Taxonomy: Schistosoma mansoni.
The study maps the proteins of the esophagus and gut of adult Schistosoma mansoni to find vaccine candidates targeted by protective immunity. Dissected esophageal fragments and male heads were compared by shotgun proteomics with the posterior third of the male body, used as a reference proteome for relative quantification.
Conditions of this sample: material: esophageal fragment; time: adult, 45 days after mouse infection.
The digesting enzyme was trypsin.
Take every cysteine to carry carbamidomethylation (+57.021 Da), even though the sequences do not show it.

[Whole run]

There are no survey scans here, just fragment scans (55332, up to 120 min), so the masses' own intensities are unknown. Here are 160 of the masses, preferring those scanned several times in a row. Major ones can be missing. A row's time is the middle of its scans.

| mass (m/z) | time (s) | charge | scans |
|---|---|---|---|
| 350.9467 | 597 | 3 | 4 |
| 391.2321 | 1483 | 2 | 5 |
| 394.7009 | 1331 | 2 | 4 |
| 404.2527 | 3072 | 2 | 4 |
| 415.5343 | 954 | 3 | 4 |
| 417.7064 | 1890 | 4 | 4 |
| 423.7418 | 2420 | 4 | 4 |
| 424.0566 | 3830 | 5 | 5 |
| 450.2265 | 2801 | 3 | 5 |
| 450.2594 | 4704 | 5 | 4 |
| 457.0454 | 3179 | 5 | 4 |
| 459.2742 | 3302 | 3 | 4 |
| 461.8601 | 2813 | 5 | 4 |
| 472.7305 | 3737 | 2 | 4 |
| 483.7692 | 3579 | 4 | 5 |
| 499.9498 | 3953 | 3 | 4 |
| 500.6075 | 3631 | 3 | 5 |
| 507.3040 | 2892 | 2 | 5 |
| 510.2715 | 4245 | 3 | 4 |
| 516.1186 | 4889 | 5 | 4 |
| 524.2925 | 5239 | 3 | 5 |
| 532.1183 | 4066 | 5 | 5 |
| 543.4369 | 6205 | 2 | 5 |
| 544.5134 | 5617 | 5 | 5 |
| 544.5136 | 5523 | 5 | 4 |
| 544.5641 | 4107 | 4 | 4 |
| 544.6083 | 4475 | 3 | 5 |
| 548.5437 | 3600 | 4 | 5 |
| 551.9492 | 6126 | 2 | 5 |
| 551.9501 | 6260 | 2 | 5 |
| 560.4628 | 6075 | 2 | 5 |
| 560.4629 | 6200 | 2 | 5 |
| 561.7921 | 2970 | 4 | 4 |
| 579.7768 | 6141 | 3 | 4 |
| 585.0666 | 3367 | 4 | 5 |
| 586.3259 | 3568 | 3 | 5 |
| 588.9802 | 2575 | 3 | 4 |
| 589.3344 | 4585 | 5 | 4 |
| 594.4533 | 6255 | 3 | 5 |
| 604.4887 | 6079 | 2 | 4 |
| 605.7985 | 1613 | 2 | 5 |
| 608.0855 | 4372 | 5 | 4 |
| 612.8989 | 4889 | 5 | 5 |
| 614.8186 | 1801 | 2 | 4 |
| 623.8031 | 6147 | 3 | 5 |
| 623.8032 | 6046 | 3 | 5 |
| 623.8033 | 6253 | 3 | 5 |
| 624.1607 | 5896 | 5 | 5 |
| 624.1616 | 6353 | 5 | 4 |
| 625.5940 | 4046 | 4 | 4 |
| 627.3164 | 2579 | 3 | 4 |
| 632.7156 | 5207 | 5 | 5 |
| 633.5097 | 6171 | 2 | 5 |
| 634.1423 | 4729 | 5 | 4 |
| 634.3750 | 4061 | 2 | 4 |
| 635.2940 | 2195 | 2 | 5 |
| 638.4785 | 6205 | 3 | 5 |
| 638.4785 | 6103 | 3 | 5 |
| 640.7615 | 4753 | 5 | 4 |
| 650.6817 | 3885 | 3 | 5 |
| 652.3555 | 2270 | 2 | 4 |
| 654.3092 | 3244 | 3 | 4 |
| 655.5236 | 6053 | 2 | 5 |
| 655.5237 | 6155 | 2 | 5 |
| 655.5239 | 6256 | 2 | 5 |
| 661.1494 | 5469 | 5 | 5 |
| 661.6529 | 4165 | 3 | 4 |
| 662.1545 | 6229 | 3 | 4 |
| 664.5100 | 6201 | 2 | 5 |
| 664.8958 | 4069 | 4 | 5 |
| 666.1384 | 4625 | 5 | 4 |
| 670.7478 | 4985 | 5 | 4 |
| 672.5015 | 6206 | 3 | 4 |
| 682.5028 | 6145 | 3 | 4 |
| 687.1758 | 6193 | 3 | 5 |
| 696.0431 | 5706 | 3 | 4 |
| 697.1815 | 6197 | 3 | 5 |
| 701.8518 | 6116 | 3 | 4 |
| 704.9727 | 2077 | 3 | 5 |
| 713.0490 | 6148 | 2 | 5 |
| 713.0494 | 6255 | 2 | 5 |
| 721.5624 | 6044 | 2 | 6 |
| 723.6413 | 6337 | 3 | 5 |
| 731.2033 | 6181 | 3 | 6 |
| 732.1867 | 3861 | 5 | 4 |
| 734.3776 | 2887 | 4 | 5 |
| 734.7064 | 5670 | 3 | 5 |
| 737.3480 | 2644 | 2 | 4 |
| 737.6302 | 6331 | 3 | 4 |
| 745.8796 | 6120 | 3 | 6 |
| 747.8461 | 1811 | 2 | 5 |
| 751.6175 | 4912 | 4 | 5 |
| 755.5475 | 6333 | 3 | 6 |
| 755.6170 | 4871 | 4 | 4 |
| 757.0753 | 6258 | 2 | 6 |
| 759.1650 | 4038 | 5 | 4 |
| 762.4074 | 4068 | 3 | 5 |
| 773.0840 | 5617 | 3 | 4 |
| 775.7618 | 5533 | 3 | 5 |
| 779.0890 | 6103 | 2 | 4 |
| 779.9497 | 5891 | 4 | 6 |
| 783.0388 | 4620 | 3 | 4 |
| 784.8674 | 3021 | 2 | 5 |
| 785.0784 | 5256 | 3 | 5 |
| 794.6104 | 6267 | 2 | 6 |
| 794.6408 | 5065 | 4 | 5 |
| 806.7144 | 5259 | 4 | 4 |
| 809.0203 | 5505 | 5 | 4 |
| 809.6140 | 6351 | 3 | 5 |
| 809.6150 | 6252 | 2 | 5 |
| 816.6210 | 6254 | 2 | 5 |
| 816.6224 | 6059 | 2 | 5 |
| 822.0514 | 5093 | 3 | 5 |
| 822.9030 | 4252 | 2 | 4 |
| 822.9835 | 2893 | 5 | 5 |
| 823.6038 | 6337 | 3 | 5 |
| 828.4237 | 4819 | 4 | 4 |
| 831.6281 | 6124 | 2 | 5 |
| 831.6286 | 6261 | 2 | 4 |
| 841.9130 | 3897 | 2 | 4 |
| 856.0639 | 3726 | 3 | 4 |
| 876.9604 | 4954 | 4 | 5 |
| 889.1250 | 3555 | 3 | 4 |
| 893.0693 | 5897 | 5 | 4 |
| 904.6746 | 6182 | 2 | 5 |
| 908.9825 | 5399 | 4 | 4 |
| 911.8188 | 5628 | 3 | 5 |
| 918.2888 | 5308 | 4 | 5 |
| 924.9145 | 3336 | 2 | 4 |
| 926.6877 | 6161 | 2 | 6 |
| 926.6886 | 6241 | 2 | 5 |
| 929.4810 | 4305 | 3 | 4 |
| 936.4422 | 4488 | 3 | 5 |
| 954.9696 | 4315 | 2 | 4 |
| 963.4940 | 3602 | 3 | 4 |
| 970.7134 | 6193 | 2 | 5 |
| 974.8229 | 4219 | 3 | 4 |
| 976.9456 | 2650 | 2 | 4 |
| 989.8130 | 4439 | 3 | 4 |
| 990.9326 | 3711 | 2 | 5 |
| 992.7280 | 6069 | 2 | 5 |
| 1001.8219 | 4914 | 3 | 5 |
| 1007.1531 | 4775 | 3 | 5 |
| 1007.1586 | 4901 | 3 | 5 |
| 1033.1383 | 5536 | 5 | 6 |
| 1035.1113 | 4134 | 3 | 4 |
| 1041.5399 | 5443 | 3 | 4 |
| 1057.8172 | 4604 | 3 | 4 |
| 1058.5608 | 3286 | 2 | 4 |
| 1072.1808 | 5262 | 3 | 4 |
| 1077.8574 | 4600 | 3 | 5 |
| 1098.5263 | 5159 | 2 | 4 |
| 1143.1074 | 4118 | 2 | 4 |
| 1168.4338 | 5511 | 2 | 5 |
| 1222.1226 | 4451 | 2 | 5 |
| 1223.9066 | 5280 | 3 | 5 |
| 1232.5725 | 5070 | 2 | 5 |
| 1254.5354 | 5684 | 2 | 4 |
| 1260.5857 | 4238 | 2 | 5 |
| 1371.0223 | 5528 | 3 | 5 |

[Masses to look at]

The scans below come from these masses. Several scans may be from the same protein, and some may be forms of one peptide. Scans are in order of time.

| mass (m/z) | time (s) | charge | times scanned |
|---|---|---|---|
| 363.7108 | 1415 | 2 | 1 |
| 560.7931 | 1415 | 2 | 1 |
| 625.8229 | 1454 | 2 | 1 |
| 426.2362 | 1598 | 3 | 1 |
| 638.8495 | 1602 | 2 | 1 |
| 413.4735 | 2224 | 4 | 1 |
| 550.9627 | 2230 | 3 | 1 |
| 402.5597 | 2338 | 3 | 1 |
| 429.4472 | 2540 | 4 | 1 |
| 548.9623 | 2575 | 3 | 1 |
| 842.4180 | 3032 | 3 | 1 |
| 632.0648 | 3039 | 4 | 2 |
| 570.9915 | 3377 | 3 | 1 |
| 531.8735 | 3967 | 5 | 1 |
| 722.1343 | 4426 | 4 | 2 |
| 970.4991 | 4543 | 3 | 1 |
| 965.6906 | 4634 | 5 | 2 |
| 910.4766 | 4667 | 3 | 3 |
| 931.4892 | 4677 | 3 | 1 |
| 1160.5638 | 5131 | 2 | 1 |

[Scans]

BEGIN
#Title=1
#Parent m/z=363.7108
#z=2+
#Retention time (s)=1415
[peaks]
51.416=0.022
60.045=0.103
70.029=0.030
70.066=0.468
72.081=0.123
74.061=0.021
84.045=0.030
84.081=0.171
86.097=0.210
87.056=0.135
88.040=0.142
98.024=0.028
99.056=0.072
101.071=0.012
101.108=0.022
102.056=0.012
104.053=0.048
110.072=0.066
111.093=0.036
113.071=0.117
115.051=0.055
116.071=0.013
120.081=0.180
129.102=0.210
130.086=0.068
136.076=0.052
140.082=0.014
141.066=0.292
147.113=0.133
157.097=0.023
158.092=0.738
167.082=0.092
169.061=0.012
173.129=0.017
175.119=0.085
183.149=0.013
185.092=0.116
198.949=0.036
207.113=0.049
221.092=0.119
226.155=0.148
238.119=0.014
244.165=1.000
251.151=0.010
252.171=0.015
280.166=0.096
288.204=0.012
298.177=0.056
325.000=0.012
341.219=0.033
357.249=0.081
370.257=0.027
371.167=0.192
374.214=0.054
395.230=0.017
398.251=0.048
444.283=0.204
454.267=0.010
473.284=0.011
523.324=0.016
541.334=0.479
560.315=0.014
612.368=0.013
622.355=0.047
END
Identified fragments: 147.113 is y(1) +K | 244.165 is y(2) +P | 357.249 is y(3) +I | 444.283 is y(4) +S | 541.334 is y(5) +P | 612.368 is y(6) +A | 129.102 is y(1)-H2O | 130.086 is y(1)-NH3 | 226.155 is y(2)-H2O | 523.324 is y(5)-H2O | 298.177 is y(6)-NH3²⁺ | 169.061 is b(2)-NH3 | 87.056 is a(1) | 158.092 is a(2) | 157.097 is PS-CO internal | 167.082 is PS-H2O internal | 185.092 is PS internal | 395.230 is PSIP internal | 60.045 is immonium S | 70.066 is immonium P | 84.081 is immonium K-NH3 | 86.097 is immonium L/I | 101.108 is immonium K
Possible sequences:
1. NAPSIPK - secure

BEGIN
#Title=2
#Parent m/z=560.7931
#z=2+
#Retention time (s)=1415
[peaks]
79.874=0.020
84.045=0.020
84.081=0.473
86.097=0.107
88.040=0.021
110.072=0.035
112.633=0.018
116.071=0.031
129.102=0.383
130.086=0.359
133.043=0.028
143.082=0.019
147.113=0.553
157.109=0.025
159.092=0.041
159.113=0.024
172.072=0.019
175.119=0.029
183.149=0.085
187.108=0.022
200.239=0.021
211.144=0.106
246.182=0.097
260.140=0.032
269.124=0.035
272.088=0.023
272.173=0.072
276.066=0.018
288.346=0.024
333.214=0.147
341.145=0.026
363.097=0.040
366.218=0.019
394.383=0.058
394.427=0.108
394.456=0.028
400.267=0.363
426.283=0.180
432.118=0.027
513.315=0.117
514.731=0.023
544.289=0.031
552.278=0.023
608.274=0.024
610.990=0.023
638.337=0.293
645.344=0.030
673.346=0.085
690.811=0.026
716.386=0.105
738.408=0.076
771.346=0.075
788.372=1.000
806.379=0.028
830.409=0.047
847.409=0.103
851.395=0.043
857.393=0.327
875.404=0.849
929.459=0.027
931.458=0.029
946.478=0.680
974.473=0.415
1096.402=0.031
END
Identified fragments: 147.113 is y(1) +K | 246.182 is y(2) +V | 333.214 is y(3) +S | 608.274 is y(5) +CD | 851.395 is y(8) +GVS | 426.283 is b(4) | 513.315 is b(5) +S | 673.346 is b(6) +C | 788.372 is b(7) +D | 875.404 is b(8) +S | 974.473 is b(9) +V | 129.102 is y(1)-H2O | 130.086 is y(1)-NH3 | 771.346 is b(7)-NH3 | 857.393 is b(8)-H2O | 847.409 is a(8) | 946.478 is a(9) | 552.278 is precursor-NH3²⁺ | 159.113 is VS-CO internal | 187.108 is VS internal | 276.066 is CD internal | 363.097 is SCD internal | 84.081 is immonium K-NH3 | 86.097 is immonium L/I | 88.040 is immonium D | 133.043 is immonium C(cam)
Possible sequences:
1. RLGVSCDSVK - secure

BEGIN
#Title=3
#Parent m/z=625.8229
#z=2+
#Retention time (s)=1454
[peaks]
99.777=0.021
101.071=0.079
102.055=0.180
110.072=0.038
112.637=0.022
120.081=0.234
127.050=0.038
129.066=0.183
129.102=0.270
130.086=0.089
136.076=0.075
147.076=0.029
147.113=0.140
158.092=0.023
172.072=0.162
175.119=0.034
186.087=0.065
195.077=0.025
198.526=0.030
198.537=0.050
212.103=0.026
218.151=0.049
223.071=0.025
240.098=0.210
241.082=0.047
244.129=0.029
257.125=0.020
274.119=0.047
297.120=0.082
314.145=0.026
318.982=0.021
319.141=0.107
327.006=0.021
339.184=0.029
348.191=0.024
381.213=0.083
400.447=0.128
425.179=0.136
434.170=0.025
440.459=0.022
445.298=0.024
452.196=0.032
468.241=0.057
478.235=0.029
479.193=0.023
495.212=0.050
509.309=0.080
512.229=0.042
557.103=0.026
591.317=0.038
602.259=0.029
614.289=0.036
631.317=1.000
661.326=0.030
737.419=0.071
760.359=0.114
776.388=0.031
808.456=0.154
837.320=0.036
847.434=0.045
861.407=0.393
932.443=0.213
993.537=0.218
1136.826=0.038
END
Identified fragments: 147.113 is y(1) +K | 218.151 is y(2) +A | 381.213 is y(3) +Y | 509.309 is y(4) +K | 737.419 is y(6) +LD | 808.456 is y(7) +A | 993.537 is y(9) +GQ | 129.102 is y(1)-H2O | 130.086 is y(1)-NH3 | 240.098 is b(2)-H2O | 241.082 is b(2)-NH3 | 297.120 is b(3)-H2O | 425.179 is b(4)-H2O | 102.055 is a(1) | 257.125 is GQA internal | 314.145 is QGQ internal | 101.071 is immonium Q | 136.076 is immonium Y
Possible sequences:
1. EQGQALDKYAK - secure
Likely interfering peptide: GNFATEPGQSSR (2+, m/z 625.79): 172.072 is b(2) | 175.119 is y(1) | 319.141 is b(3) | 631.317 is y(6) | 760.359 is y(7) | 861.407 is y(8) | 932.443 is y(9)

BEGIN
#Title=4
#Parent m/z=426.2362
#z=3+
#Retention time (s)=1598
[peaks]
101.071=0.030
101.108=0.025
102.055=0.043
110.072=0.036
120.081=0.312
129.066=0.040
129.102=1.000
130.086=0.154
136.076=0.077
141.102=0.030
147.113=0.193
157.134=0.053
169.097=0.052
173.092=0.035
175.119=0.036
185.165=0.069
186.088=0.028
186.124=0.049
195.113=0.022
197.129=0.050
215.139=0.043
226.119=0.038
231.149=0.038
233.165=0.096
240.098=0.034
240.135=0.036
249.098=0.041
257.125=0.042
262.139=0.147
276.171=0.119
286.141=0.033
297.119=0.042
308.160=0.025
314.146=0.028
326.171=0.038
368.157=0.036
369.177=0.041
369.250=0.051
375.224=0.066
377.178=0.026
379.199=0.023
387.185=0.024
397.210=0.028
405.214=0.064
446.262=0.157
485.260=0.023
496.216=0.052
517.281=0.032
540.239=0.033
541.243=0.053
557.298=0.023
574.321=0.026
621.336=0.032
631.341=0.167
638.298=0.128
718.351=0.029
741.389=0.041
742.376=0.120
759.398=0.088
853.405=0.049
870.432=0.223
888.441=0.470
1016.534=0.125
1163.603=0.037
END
Identified fragments: 147.113 is y(1) +K | 262.139 is y(2) +D | 375.224 is y(3) +L | 446.262 is y(4) +A | 574.321 is y(5) +Q | 631.341 is y(6) +G | 759.398 is y(7) +Q | 888.441 is y(8) +E | 1016.534 is y(9) +K | 1163.603 is y(10) +F | 129.102 is y(1)-H2O | 130.086 is y(1)-NH3 | 557.298 is y(5)-NH3 | 741.389 is y(7)-H2O | 742.376 is y(7)-NH3 | 870.432 is y(8)-H2O | 186.124 is b(3)-H2O²⁺ | 233.165 is a(2) | 186.088 is QG internal | 257.125 is GQA internal | 276.171 is FK internal | 314.146 is QGQ internal | 405.214 is FKE internal | 101.071 is immonium Q | 101.108 is immonium K | 102.055 is immonium E | 120.081 is immonium F
Possible sequences:
1. IFKEQGQALDK - secure

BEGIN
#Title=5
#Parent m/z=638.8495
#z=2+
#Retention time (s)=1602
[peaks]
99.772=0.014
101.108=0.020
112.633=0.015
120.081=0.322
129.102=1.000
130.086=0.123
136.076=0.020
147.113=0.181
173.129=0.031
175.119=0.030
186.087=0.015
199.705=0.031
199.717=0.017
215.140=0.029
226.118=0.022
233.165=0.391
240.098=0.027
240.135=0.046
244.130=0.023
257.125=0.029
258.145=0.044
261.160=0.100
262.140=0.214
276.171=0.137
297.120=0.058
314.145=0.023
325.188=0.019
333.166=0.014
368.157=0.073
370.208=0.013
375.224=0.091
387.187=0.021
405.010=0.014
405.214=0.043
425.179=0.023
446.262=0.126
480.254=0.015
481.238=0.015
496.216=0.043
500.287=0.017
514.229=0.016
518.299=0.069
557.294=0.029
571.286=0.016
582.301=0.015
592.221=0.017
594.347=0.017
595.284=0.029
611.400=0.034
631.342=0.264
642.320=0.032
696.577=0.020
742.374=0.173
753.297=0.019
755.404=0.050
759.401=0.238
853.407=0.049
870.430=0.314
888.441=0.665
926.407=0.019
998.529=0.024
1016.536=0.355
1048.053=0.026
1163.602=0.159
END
The same neutral mass as scan 4, in a different charge state and at about the same time. Recurring here: that scan's y(2), y(3), y(4), y(6), y(7), y(8), y(9) and y(10).
Identified fragments: 147.113 is y(1) +K | 262.140 is y(2) +D | 375.224 is y(3) +L | 446.262 is y(4) +A | 631.342 is y(6) +GQ | 759.401 is y(7) +Q | 888.441 is y(8) +E | 1016.536 is y(9) +K | 1163.602 is y(10) +F | 582.301 is y(10)²⁺ | 261.160 is b(2) +IF | 518.299 is b(4) +KE | 129.102 is y(1)-H2O | 130.086 is y(1)-NH3 | 244.130 is y(2)-H2O | 557.294 is y(5)-NH3 | 742.374 is y(7)-NH3 | 870.430 is y(8)-H2O | 500.287 is b(4)-H2O | 998.529 is b(9)-NH3 | 233.165 is a(2) | 186.087 is QG internal | 240.135 is KE-H2O internal | 257.125 is GQA internal | 258.145 is KE internal | 276.171 is FK internal | 314.145 is QGQ internal | 370.208 is GQAL internal | 405.214 is FKE internal | 101.108 is immonium K | 120.081 is immonium F
Possible sequences:
1. IFKEQGQALDK - secure

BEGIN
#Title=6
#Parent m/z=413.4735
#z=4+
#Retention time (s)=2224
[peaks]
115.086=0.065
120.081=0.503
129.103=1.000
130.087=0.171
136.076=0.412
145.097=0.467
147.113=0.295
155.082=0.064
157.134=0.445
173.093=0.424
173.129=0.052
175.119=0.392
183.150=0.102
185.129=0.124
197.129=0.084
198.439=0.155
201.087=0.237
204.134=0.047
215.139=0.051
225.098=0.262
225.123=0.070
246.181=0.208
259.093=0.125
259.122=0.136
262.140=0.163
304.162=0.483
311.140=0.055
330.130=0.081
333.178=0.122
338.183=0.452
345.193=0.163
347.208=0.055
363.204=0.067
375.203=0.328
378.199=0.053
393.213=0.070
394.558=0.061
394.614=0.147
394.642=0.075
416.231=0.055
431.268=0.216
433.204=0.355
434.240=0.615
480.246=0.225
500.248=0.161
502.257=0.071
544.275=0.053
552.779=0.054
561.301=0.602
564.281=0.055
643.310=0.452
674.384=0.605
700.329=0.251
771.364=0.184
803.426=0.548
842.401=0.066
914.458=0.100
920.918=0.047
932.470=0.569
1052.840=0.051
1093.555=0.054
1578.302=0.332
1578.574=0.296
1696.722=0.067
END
Identified fragments: 175.119 is y(1) +R | 304.162 is y(2) +E | 433.204 is y(3) +E | 561.301 is y(4) +K | 674.384 is y(5) +L | 803.426 is y(6) +E | 932.470 is y(7) +E | 502.257 is y(8)²⁺ +A | 552.779 is y(9)²⁺ +T | 363.204 is b(3) +SKF | 434.240 is b(4) +A | 544.275 is y(4)-NH3 | 393.213 is y(6)-H2O²⁺ | 914.458 is y(7)-H2O | 345.193 is b(3)-H2O | 416.231 is b(4)-H2O | 480.246 is b(9)-H2O²⁺ | 330.130 is AEE internal | 347.208 is KFA internal | 120.081 is immonium F
Possible sequences:
1. SKFAITAEELKEER - secure

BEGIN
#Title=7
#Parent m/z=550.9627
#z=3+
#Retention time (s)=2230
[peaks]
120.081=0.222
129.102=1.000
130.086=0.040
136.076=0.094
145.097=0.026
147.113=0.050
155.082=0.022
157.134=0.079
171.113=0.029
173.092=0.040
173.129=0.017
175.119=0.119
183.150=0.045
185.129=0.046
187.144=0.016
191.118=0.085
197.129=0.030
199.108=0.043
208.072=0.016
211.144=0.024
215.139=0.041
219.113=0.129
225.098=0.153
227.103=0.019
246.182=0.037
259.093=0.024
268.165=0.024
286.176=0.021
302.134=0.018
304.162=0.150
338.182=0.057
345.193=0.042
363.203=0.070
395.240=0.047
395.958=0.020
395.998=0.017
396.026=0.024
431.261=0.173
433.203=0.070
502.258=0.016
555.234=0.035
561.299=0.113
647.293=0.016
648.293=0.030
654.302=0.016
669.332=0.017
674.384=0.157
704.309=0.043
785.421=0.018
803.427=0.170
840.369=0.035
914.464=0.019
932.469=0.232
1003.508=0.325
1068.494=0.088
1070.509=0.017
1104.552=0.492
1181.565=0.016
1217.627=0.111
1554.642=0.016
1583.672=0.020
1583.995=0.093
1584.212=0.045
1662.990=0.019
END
The same neutral mass as scan 6, in a different charge state and at about the same time. Recurring here: scan 6's y(1), y(2), y(3), y(4), y(5), y(6), y(7) and y(8)²⁺.
Identified fragments: 175.119 is y(1) +R | 304.162 is y(2) +E | 433.203 is y(3) +E | 561.299 is y(4) +K | 674.384 is y(5) +L | 803.427 is y(6) +E | 932.469 is y(7) +E | 1003.508 is y(8) +A | 502.258 is y(8)²⁺ | 1104.552 is y(9) +T | 1217.627 is y(10) +I | 363.203 is b(3) +SKF | 785.421 is y(6)-H2O | 914.464 is y(7)-H2O | 199.108 is b(2)-NH3 | 345.193 is b(3)-H2O | 145.097 is TA-CO internal | 155.082 is TA-H2O internal | 157.134 is AI-CO internal | 173.092 is TA internal | 185.129 is AI internal | 187.144 is IT-CO internal | 191.118 is FA-CO internal | 197.129 is IT-H2O internal | 215.139 is IT internal | 219.113 is FA internal | 259.093 is EE internal | 268.165 is AIT-H2O internal | 286.176 is AIT internal | 302.134 is TAE internal | 120.081 is immonium F
Possible sequences:
1. SKFAITAEELKEER - secure

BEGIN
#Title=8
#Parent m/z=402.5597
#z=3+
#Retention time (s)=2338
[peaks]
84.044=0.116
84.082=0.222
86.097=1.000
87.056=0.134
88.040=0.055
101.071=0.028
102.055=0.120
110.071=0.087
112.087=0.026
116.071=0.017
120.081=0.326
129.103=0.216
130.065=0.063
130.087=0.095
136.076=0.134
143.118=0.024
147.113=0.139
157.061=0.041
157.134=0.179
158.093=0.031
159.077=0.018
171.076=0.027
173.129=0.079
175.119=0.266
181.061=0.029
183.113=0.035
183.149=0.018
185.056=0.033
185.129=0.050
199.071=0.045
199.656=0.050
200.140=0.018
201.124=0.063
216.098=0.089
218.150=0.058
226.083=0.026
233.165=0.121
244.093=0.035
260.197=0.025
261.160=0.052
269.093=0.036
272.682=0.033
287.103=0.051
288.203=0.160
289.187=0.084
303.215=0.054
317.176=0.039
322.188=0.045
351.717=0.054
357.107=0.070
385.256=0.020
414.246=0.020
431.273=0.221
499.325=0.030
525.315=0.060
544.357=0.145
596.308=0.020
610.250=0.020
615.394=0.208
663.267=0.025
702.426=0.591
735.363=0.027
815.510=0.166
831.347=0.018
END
Identified fragments: 175.119 is y(1) +R | 303.215 is y(2) +K | 431.273 is y(3) +Q | 544.357 is y(4) +I | 272.682 is y(4)²⁺ | 615.394 is y(5) +A | 702.426 is y(6) +S | 351.717 is y(6)²⁺ | 815.510 is y(7) +L | 244.093 is b(2) +NE | 158.093 is y(1)-NH3 | 414.246 is y(3)-NH3 | 226.083 is b(2)-H2O | 87.056 is a(1) | 216.098 is a(2) | 157.134 is AI-CO internal | 159.077 is SA internal | 173.129 is LS-CO internal | 183.113 is LS-H2O internal | 185.129 is AI internal | 201.124 is LS internal | 233.165 is FL-CO internal | 261.160 is FL internal | 84.044 is immonium E-H2O | 84.082 is immonium K-NH3 | 86.097 is immonium L/I | 101.071 is immonium Q | 102.055 is immonium E | 112.087 is immonium R-NH3 | 120.081 is immonium F
Possible sequences:
1. NEFLSAIQKR - secure

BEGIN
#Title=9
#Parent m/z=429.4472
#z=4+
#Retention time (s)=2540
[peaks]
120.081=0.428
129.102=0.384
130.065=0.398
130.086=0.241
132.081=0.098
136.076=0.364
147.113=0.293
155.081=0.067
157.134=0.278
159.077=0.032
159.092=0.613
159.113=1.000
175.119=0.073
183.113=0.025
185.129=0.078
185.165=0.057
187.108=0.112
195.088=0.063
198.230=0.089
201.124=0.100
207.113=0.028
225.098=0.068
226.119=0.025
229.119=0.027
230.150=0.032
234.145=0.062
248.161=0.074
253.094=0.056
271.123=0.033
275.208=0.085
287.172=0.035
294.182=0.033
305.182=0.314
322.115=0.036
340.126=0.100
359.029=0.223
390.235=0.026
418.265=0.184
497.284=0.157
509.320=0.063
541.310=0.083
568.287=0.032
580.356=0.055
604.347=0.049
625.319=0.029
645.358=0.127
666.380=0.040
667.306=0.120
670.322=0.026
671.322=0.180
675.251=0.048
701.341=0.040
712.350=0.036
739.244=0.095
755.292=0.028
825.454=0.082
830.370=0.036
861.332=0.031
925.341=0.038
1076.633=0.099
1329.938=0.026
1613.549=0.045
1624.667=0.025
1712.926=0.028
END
Identified fragments: 147.113 is y(1) +K | 248.161 is y(2) +T | 305.182 is y(3) +G | 418.265 is y(4) +L | 604.347 is y(5) +W | 187.108 is b(2) +SV | 925.341 is b(8) | 129.102 is y(1)-H2O | 130.086 is y(1)-NH3 | 230.150 is y(2)-H2O | 287.172 is y(3)-H2O | 201.124 is y(4)-NH3²⁺ | 159.113 is a(2) | 322.115 is SDH-H2O internal | 340.126 is SDH internal | 159.092 is immonium W
Possible sequences:
1. SVSDHM(ox)HDWWLGTK - secure

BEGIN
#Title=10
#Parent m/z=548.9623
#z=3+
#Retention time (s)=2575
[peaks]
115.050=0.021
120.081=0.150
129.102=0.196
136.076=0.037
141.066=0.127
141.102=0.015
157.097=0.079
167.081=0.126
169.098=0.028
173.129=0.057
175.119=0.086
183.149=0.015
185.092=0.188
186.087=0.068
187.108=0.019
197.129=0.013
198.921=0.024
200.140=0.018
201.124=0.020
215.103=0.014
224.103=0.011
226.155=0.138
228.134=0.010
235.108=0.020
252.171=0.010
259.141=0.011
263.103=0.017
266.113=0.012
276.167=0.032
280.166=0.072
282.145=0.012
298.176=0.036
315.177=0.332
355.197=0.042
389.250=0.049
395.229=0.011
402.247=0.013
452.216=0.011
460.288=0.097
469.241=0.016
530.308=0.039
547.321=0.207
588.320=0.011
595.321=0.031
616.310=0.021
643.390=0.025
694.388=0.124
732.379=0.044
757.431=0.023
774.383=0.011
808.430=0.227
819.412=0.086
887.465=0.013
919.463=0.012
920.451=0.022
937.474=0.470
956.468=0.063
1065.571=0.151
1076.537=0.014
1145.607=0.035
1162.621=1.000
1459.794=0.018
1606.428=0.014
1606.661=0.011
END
Relative to scan 1, the neutral mass is about 918.46 Da heavier. Moved by the same mass: that scan's y(1) to 1065.571 (y(9) here), y(2) to 1162.621 (y(10) here), y(5) to 1459.794 (y(13) here).
Identified fragments: 175.119 is y(1) +R | 276.167 is y(2) +T | 389.250 is y(3) +L | 460.288 is y(4) +A | 547.321 is y(5) +S | 694.388 is y(6) +F | 808.430 is y(7) +N | 937.474 is y(8) +E | 469.241 is y(8)²⁺ | 1065.571 is y(9) +K | 1162.621 is y(10) +P | 1459.794 is y(13) +PSI | 186.087 is b(2) +NA | 259.141 is y(2)-NH3 | 919.463 is y(8)-H2O | 920.451 is y(8)-NH3 | 266.113 is b(3)-NH3 | 141.102 is AP-CO internal | 157.097 is PS-CO internal | 167.081 is PS-H2O internal | 169.098 is AP internal | 173.129 is SI-CO internal | 185.092 is PS internal | 201.124 is SI internal | 226.155 is PK internal | 235.108 is FS internal | 280.166 is PSI-H2O internal | 298.176 is PSI internal | 355.197 is PKE internal | 395.229 is PSIP internal | 616.310 is PKENF internal | 120.081 is immonium F
Possible sequences:
1. NAPSIPKENFSALTR - secure
Likely interfering peptide: EPLNIQLNR (2+, m/z 548.81): 402.247 is y(3) | 530.308 is y(4) | 643.390 is y(5) | 757.431 is y(6)

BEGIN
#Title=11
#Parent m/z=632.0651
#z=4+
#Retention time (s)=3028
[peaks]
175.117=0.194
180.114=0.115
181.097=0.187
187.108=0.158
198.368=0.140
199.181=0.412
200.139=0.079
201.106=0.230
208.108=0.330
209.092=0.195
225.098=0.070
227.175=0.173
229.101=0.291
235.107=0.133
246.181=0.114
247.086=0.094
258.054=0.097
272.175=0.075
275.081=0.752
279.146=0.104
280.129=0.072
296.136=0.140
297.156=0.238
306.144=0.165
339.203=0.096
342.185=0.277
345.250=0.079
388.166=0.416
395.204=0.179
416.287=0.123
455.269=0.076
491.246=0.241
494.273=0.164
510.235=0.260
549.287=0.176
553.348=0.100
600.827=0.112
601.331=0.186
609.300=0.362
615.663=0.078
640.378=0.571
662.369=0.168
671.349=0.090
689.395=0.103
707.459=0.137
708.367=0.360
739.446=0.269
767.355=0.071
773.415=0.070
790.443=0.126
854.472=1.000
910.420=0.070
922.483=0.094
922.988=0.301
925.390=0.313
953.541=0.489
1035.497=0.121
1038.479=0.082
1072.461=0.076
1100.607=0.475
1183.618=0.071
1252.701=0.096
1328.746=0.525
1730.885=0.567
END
Identified fragments: 246.181 is y(2) +VK | 345.250 is y(3) +V | 416.287 is y(4) +A | 553.348 is y(5) +H | 640.378 is y(6) +S | 739.446 is y(7) +V | 854.472 is y(8) +D | 953.541 is y(9) +V | 1100.607 is y(10) +F | 275.081 is b(2) +NC | 388.166 is b(3) +I | 258.054 is b(2)-NH3 | 247.086 is a(2) | 296.136 is SHA internal | 395.204 is VSHA internal
Possible sequences:
1. NCIIWGNHSNTQFVDVSHAVVK - secure

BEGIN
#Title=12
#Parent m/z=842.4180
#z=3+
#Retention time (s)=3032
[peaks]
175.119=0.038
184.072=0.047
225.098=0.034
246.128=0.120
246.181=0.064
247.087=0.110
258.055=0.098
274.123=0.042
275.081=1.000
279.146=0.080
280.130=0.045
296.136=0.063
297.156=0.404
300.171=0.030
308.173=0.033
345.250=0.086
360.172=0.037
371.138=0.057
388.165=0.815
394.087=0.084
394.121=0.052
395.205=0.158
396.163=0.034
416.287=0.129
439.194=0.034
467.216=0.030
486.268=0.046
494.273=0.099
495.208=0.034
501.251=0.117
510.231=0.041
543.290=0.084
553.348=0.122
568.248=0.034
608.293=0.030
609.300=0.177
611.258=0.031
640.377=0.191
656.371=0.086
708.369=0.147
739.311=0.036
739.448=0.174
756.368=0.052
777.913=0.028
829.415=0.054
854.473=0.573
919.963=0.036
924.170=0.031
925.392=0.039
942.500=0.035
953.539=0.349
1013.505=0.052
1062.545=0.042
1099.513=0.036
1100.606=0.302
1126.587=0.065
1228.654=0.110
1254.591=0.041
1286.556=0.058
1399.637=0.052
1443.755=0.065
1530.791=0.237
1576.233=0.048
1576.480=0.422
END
Same neutral mass as scan 11, at another charge and at about the same time. Shared peaks include scan 11's y(3), y(4), y(5), y(6), y(7), y(8), y(9) and y(10).
Identified fragments: 246.181 is y(2) +VK | 345.250 is y(3) +V | 416.287 is y(4) +A | 553.348 is y(5) +H | 640.377 is y(6) +S | 739.448 is y(7) +V | 854.473 is y(8) +D | 953.539 is y(9) +V | 1100.606 is y(10) +F | 1228.654 is y(11) +Q | 1443.755 is y(13) +NT | 1530.791 is y(14) +S | 919.963 is y(17)²⁺ +GNH | 275.081 is b(2) +NC | 388.165 is b(3) +I | 501.251 is b(4) +I | 258.055 is b(2)-NH3 | 371.138 is b(3)-NH3 | 247.087 is a(2) | 360.172 is a(3) | 225.098 is HS internal | 246.128 is CI-CO internal | 274.123 is CI internal | 296.136 is SHA internal | 300.171 is IW internal | 308.173 is HAV internal | 395.205 is VSHA internal | 396.163 is GNHS internal | 439.194 is DVSH internal | 495.208 is WGNH internal
Possible sequences:
1. NCIIWGNHSNTQFVDVSHAVVK - secure

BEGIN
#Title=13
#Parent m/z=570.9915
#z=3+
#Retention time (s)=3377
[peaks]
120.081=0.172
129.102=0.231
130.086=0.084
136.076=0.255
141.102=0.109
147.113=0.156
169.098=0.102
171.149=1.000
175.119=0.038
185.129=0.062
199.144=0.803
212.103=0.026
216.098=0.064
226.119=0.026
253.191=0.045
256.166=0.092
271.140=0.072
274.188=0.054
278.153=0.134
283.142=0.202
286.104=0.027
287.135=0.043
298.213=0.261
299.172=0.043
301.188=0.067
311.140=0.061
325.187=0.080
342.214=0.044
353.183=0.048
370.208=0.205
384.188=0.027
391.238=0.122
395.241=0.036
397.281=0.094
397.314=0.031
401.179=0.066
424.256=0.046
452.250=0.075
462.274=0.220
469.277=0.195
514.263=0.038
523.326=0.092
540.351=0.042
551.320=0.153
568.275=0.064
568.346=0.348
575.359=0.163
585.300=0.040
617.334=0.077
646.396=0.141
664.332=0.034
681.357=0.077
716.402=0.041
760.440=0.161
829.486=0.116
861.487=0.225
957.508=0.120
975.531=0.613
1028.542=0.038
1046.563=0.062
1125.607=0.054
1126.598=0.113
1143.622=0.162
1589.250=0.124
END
Identified fragments: 147.113 is y(1) +K | 278.153 is y(2) +M | 391.238 is y(3) +L | 462.274 is y(4) +A | 575.359 is y(5) +L | 646.396 is y(6) +A | 760.440 is y(7) +N | 861.487 is y(8) +T | 975.531 is y(9) +N | 1046.563 is y(10) +A | 1143.622 is y(11) +P | 199.144 is b(2) +VV | 298.213 is b(3) +V | 397.281 is b(4) +V | 568.346 is b(6) +GN | 129.102 is y(1)-H2O | 130.086 is y(1)-NH3 | 1125.607 is y(11)-H2O | 1126.598 is y(11)-NH3 | 551.320 is b(6)-NH3 | 171.149 is a(2) | 540.351 is a(6) | 141.102 is PA-CO internal | 169.098 is PA internal | 185.129 is AL internal | 212.103 is NP internal | 216.098 is NT internal | 256.166 is VVG internal | 271.140 is VGN internal | 283.142 is NPA internal | 287.135 is ANT internal | 299.172 is NAL internal | 370.208 is VVGN internal | 384.188 is PANT internal | 401.179 is ANTN internal
Possible sequences:
1. VVVVGNPANTNALALMK - secure

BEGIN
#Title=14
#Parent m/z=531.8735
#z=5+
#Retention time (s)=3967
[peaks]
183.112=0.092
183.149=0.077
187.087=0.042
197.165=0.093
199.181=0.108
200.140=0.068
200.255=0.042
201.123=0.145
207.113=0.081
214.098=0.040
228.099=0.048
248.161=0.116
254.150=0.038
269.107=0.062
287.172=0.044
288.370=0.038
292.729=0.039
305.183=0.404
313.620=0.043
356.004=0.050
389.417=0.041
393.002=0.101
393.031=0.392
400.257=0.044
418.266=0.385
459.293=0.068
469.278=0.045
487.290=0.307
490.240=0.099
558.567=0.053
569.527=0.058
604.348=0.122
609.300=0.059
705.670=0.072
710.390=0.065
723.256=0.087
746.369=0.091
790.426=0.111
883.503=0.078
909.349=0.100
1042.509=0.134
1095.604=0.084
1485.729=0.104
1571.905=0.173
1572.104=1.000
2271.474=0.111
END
Compared with scan 9, the neutral mass is about 940.57 Da heavier. Shared peaks include scan 9's y(2), y(3), y(4) and y(5).
Identified fragments: 248.161 is y(2) +TK | 305.183 is y(3) +G | 418.266 is y(4) +L | 604.348 is y(5) +W | 790.426 is y(6) +W | 1042.509 is y(8) +HD | 487.290 is b(5) | 287.172 is y(3)-H2O | 400.257 is y(4)-H2O | 201.123 is y(4)-NH3²⁺ | 469.278 is b(5)-H2O | 459.293 is a(5)
Possible sequences:
1. KLSSALSAAKSVSDHMHDWWLGTK - probable

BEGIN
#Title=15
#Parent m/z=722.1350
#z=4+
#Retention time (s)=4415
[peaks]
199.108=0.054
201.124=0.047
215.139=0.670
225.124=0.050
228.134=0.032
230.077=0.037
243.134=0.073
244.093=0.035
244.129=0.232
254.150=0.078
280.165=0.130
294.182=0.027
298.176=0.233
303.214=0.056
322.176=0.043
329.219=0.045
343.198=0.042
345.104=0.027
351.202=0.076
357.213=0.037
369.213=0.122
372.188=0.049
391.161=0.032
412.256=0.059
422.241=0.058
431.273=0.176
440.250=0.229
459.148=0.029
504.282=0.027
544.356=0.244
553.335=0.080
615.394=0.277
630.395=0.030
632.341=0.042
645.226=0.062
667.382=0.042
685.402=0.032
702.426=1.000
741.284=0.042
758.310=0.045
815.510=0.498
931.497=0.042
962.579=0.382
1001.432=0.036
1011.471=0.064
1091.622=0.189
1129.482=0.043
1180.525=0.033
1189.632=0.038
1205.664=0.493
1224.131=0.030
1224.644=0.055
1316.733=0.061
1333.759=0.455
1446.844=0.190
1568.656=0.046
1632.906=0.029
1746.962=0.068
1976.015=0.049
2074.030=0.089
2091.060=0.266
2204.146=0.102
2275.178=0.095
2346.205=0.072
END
Relative to scan 8, this peptide measures about 1679.85 Da heavier. The peaks in common include scan 8's y(2), y(3), y(4), y(5), y(6) and y(7).
Identified fragments: 303.214 is y(2) +KR | 431.273 is y(3) +Q | 544.356 is y(4) +I | 615.394 is y(5) +A | 702.426 is y(6) +S | 815.510 is y(7) +L | 962.579 is y(8) +F | 1091.622 is y(9) +E | 1205.664 is y(10) +N | 1333.759 is y(11) +K | 667.382 is y(11)²⁺ | 1446.844 is y(12) +I | 1746.962 is y(14) +NW | 931.497 is y(15)²⁺ +D | 2091.060 is y(17) +ND | 2204.146 is y(18) +I | 2275.178 is y(19) +A | 2346.205 is y(20) +A | 1224.131 is y(21)²⁺ +T | 243.134 is b(2) +EI | 685.402 is y(6)-NH3 | 1316.733 is y(11)-NH3 | 2074.030 is y(17)-NH3 | 225.124 is b(2)-H2O | 322.176 is b(3)-H2O | 215.139 is a(2) | 201.124 is VT internal | 228.134 is IN internal | 230.077 is ND internal | 244.093 is NE internal | 244.129 is TAA internal | 280.165 is PVT-H2O internal | 298.176 is PVT internal | 343.198 is VTAA internal | 345.104 is NDD internal | 357.213 is TAAI internal | 369.213 is PVTA internal | 372.188 is KNE internal | 391.161 is NEF internal | 440.250 is PVTAA internal | 459.148 is NDDN internal | 553.335 is PVTAAI internal
Possible sequences:
1. EIPVTAAINDDNWIKNEFLSAIQKR - secure

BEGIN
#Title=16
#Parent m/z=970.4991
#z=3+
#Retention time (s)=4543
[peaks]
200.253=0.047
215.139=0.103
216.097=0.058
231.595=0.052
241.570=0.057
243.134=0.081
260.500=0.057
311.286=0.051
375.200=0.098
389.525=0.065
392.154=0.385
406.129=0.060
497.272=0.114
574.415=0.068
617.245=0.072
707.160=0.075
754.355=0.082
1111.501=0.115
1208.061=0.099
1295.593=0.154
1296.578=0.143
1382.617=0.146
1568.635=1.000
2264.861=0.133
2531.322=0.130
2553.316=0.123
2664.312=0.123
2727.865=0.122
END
Identified fragments: 375.200 is y(3) +NNK | 754.355 is y(6) +TFM | 1111.501 is y(9) +DEL | 1295.593 is y(11) +PS | 1382.617 is y(12) +S | 497.272 is b(5)-H2O
Possible sequences:
1. SVITNILSDKLETISPSDELTFMNNK - uncertain

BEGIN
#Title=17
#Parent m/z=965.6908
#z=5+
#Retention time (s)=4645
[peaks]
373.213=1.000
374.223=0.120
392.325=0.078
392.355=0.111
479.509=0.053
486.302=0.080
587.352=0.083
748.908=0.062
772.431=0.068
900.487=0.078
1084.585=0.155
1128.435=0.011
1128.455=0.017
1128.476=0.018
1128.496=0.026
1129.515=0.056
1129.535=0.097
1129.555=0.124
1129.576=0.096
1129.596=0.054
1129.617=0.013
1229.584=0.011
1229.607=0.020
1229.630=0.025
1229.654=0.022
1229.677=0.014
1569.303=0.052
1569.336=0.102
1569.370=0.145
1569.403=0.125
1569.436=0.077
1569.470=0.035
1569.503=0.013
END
Identified fragments: no ion series assigned
Possible sequences: unknown

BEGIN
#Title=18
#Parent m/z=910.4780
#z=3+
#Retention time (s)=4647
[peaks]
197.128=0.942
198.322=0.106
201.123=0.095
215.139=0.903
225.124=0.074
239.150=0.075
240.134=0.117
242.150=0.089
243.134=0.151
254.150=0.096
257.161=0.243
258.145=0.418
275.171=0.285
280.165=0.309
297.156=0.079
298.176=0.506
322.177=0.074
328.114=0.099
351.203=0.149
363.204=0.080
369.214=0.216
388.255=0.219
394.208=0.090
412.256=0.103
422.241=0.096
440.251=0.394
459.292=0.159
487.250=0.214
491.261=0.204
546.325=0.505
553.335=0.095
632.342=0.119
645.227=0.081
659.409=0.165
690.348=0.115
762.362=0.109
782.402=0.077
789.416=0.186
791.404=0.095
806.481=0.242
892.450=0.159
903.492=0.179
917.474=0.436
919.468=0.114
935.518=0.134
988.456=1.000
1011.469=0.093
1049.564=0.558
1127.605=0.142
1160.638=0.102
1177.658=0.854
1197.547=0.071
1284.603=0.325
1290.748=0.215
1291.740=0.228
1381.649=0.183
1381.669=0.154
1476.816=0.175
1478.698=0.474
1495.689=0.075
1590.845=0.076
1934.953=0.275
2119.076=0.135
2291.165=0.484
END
Relative to scan 15, this peptide measures about 156.10 Da lighter. The peaks in common include scan 15's b(2). Shifted by that mass: scan 15's y(3) to 275.171 (y(2) here), y(4) to 388.255 (y(3) here), y(5) to 459.292 (y(4) here), y(6) to 546.325 (y(5) here), y(7) to 659.409 (y(6) here).
Identified fragments: 275.171 is y(2) +QK | 388.255 is y(3) +I | 459.292 is y(4) +A | 546.325 is y(5) +S | 659.409 is y(6) +L | 806.481 is y(7) +F | 935.518 is y(8) +E | 1049.564 is y(9) +N | 1177.658 is y(10) +K | 1290.748 is y(11) +I | 1476.816 is y(12) +W | 1934.953 is y(16) | 2119.076 is y(18) +AI | 2291.165 is y(20) +TA | 243.134 is b(2) +EI | 257.161 is y(2)-H2O | 258.145 is y(2)-NH3 | 1160.638 is y(10)-NH3 | 225.124 is b(2)-H2O | 322.177 is b(3)-H2O | 215.139 is a(2) | 197.128 is PV internal | 201.123 is VT internal | 242.150 is IQ internal | 280.165 is PVT-H2O internal | 298.176 is PVT internal | 369.214 is PVTA internal | 440.251 is PVTAA internal | 553.335 is PVTAAI internal
Possible sequences:
1. EIPVTAAINDDNWIKNEFLSAIQK - secure

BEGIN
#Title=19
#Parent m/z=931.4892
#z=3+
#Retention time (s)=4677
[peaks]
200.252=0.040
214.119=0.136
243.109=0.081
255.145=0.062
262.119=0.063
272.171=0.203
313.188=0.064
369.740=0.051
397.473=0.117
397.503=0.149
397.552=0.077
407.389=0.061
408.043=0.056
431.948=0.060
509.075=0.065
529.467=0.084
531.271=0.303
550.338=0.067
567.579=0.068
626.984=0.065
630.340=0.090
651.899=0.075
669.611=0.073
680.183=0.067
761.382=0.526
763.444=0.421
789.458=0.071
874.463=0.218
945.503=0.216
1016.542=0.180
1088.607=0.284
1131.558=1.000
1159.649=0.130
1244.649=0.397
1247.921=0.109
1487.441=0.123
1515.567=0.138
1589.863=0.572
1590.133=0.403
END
Identified fragments: 272.171 is y(2) +PR | 531.271 is y(5) +GAM | 630.340 is y(6) +V | 761.382 is y(7) +M | 874.463 is y(8) +L | 945.503 is y(9) +A | 1016.542 is y(10) +A | 1131.558 is y(11) +D | 1244.649 is y(12) +I | 214.119 is b(2) +NV | 313.188 is b(3) +V | 763.444 is b(7) | 1088.607 is b(10) +PEV | 1159.649 is b(11) +A | 255.145 is y(2)-NH3 | 243.109 is NQ internal | 262.119 is FN internal
Possible sequences:
1. NVVVTHIPEVAFNQIDAALMVGAMPR - secure

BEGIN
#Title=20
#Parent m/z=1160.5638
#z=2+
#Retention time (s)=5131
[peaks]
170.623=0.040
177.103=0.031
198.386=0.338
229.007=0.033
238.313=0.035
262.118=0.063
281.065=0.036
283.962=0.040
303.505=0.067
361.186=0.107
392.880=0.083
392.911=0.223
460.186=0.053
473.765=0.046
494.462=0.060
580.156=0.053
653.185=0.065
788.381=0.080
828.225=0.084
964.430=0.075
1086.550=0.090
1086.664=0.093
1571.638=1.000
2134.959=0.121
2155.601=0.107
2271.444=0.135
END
Identified fragments: no ion series assigned
Possible sequences: no peptide assigned

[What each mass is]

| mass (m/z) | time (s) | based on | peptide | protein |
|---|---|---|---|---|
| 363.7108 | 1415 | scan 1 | NAPSIPK | Malate dehydrogenase (G4V7Z7) |
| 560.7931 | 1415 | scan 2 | RLGVSCDSVK | Malate dehydrogenase (G4V7Z7) |
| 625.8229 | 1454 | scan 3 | EQGQALDKYAK | Malate dehydrogenase (G4V7Z7) |
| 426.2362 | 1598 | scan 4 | IFKEQGQALDK | Malate dehydrogenase (G4V7Z7) |
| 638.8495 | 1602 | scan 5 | IFKEQGQALDK | Malate dehydrogenase (G4V7Z7) |
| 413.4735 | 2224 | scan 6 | SKFAITAEELKEER | Malate dehydrogenase (G4V7Z7) |
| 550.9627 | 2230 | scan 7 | SKFAITAEELKEER | Malate dehydrogenase (G4V7Z7) |
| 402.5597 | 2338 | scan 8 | NEFLSAIQKR | Malate dehydrogenase (G4V7Z7) |
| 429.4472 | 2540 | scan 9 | SVSDHM(ox)HDWWLGTK | Malate dehydrogenase (G4V7Z7) |
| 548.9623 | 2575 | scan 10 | NAPSIPKENFSALTR | Malate dehydrogenase (G4V7Z7) |
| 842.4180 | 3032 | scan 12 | NCIIWGNHSNTQFVDVSHAVVK | Malate dehydrogenase (G4V7Z7) |
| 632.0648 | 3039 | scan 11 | NCIIWGNHSNTQFVDVSHAVVK | Malate dehydrogenase (G4V7Z7) |
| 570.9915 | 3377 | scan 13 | VVVVGNPANTNALALMK | Malate dehydrogenase (G4V7Z7) |
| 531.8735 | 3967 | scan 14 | KLSSALSAAKSVSDHMHDWWLGTK | Malate dehydrogenase (G4V7Z7) |
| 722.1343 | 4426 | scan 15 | EIPVTAAINDDNWIKNEFLSAIQKR | Malate dehydrogenase (G4V7Z7) |
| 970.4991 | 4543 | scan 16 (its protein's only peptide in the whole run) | SVITNILSDKLETISPSDELTFMNNK (uncertain) | Coiled-coil domain-containing protein 102A (G4VNI6), if the peptide is right (rests on one peptide) |
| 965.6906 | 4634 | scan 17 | unknown | - |
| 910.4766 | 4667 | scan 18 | EIPVTAAINDDNWIKNEFLSAIQK | Malate dehydrogenase (G4V7Z7) |
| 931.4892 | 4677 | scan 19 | NVVVTHIPEVAFNQIDAALMVGAMPR | Malate dehydrogenase (G4V7Z7) |
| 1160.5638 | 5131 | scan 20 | unknown | - |

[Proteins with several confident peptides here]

- Scans 1, 2, 3, 4, 5, 6, 7, 8, 9, 10, 11, 12, 13, 14, 15, 18 and 19: 14 peptides of Malate dehydrogenase (G4V7Z7). These scans cover residues 67-92, 108-121, 126-157, 170-201, 206-230, 239-262 and 310-323 of its 329 residues.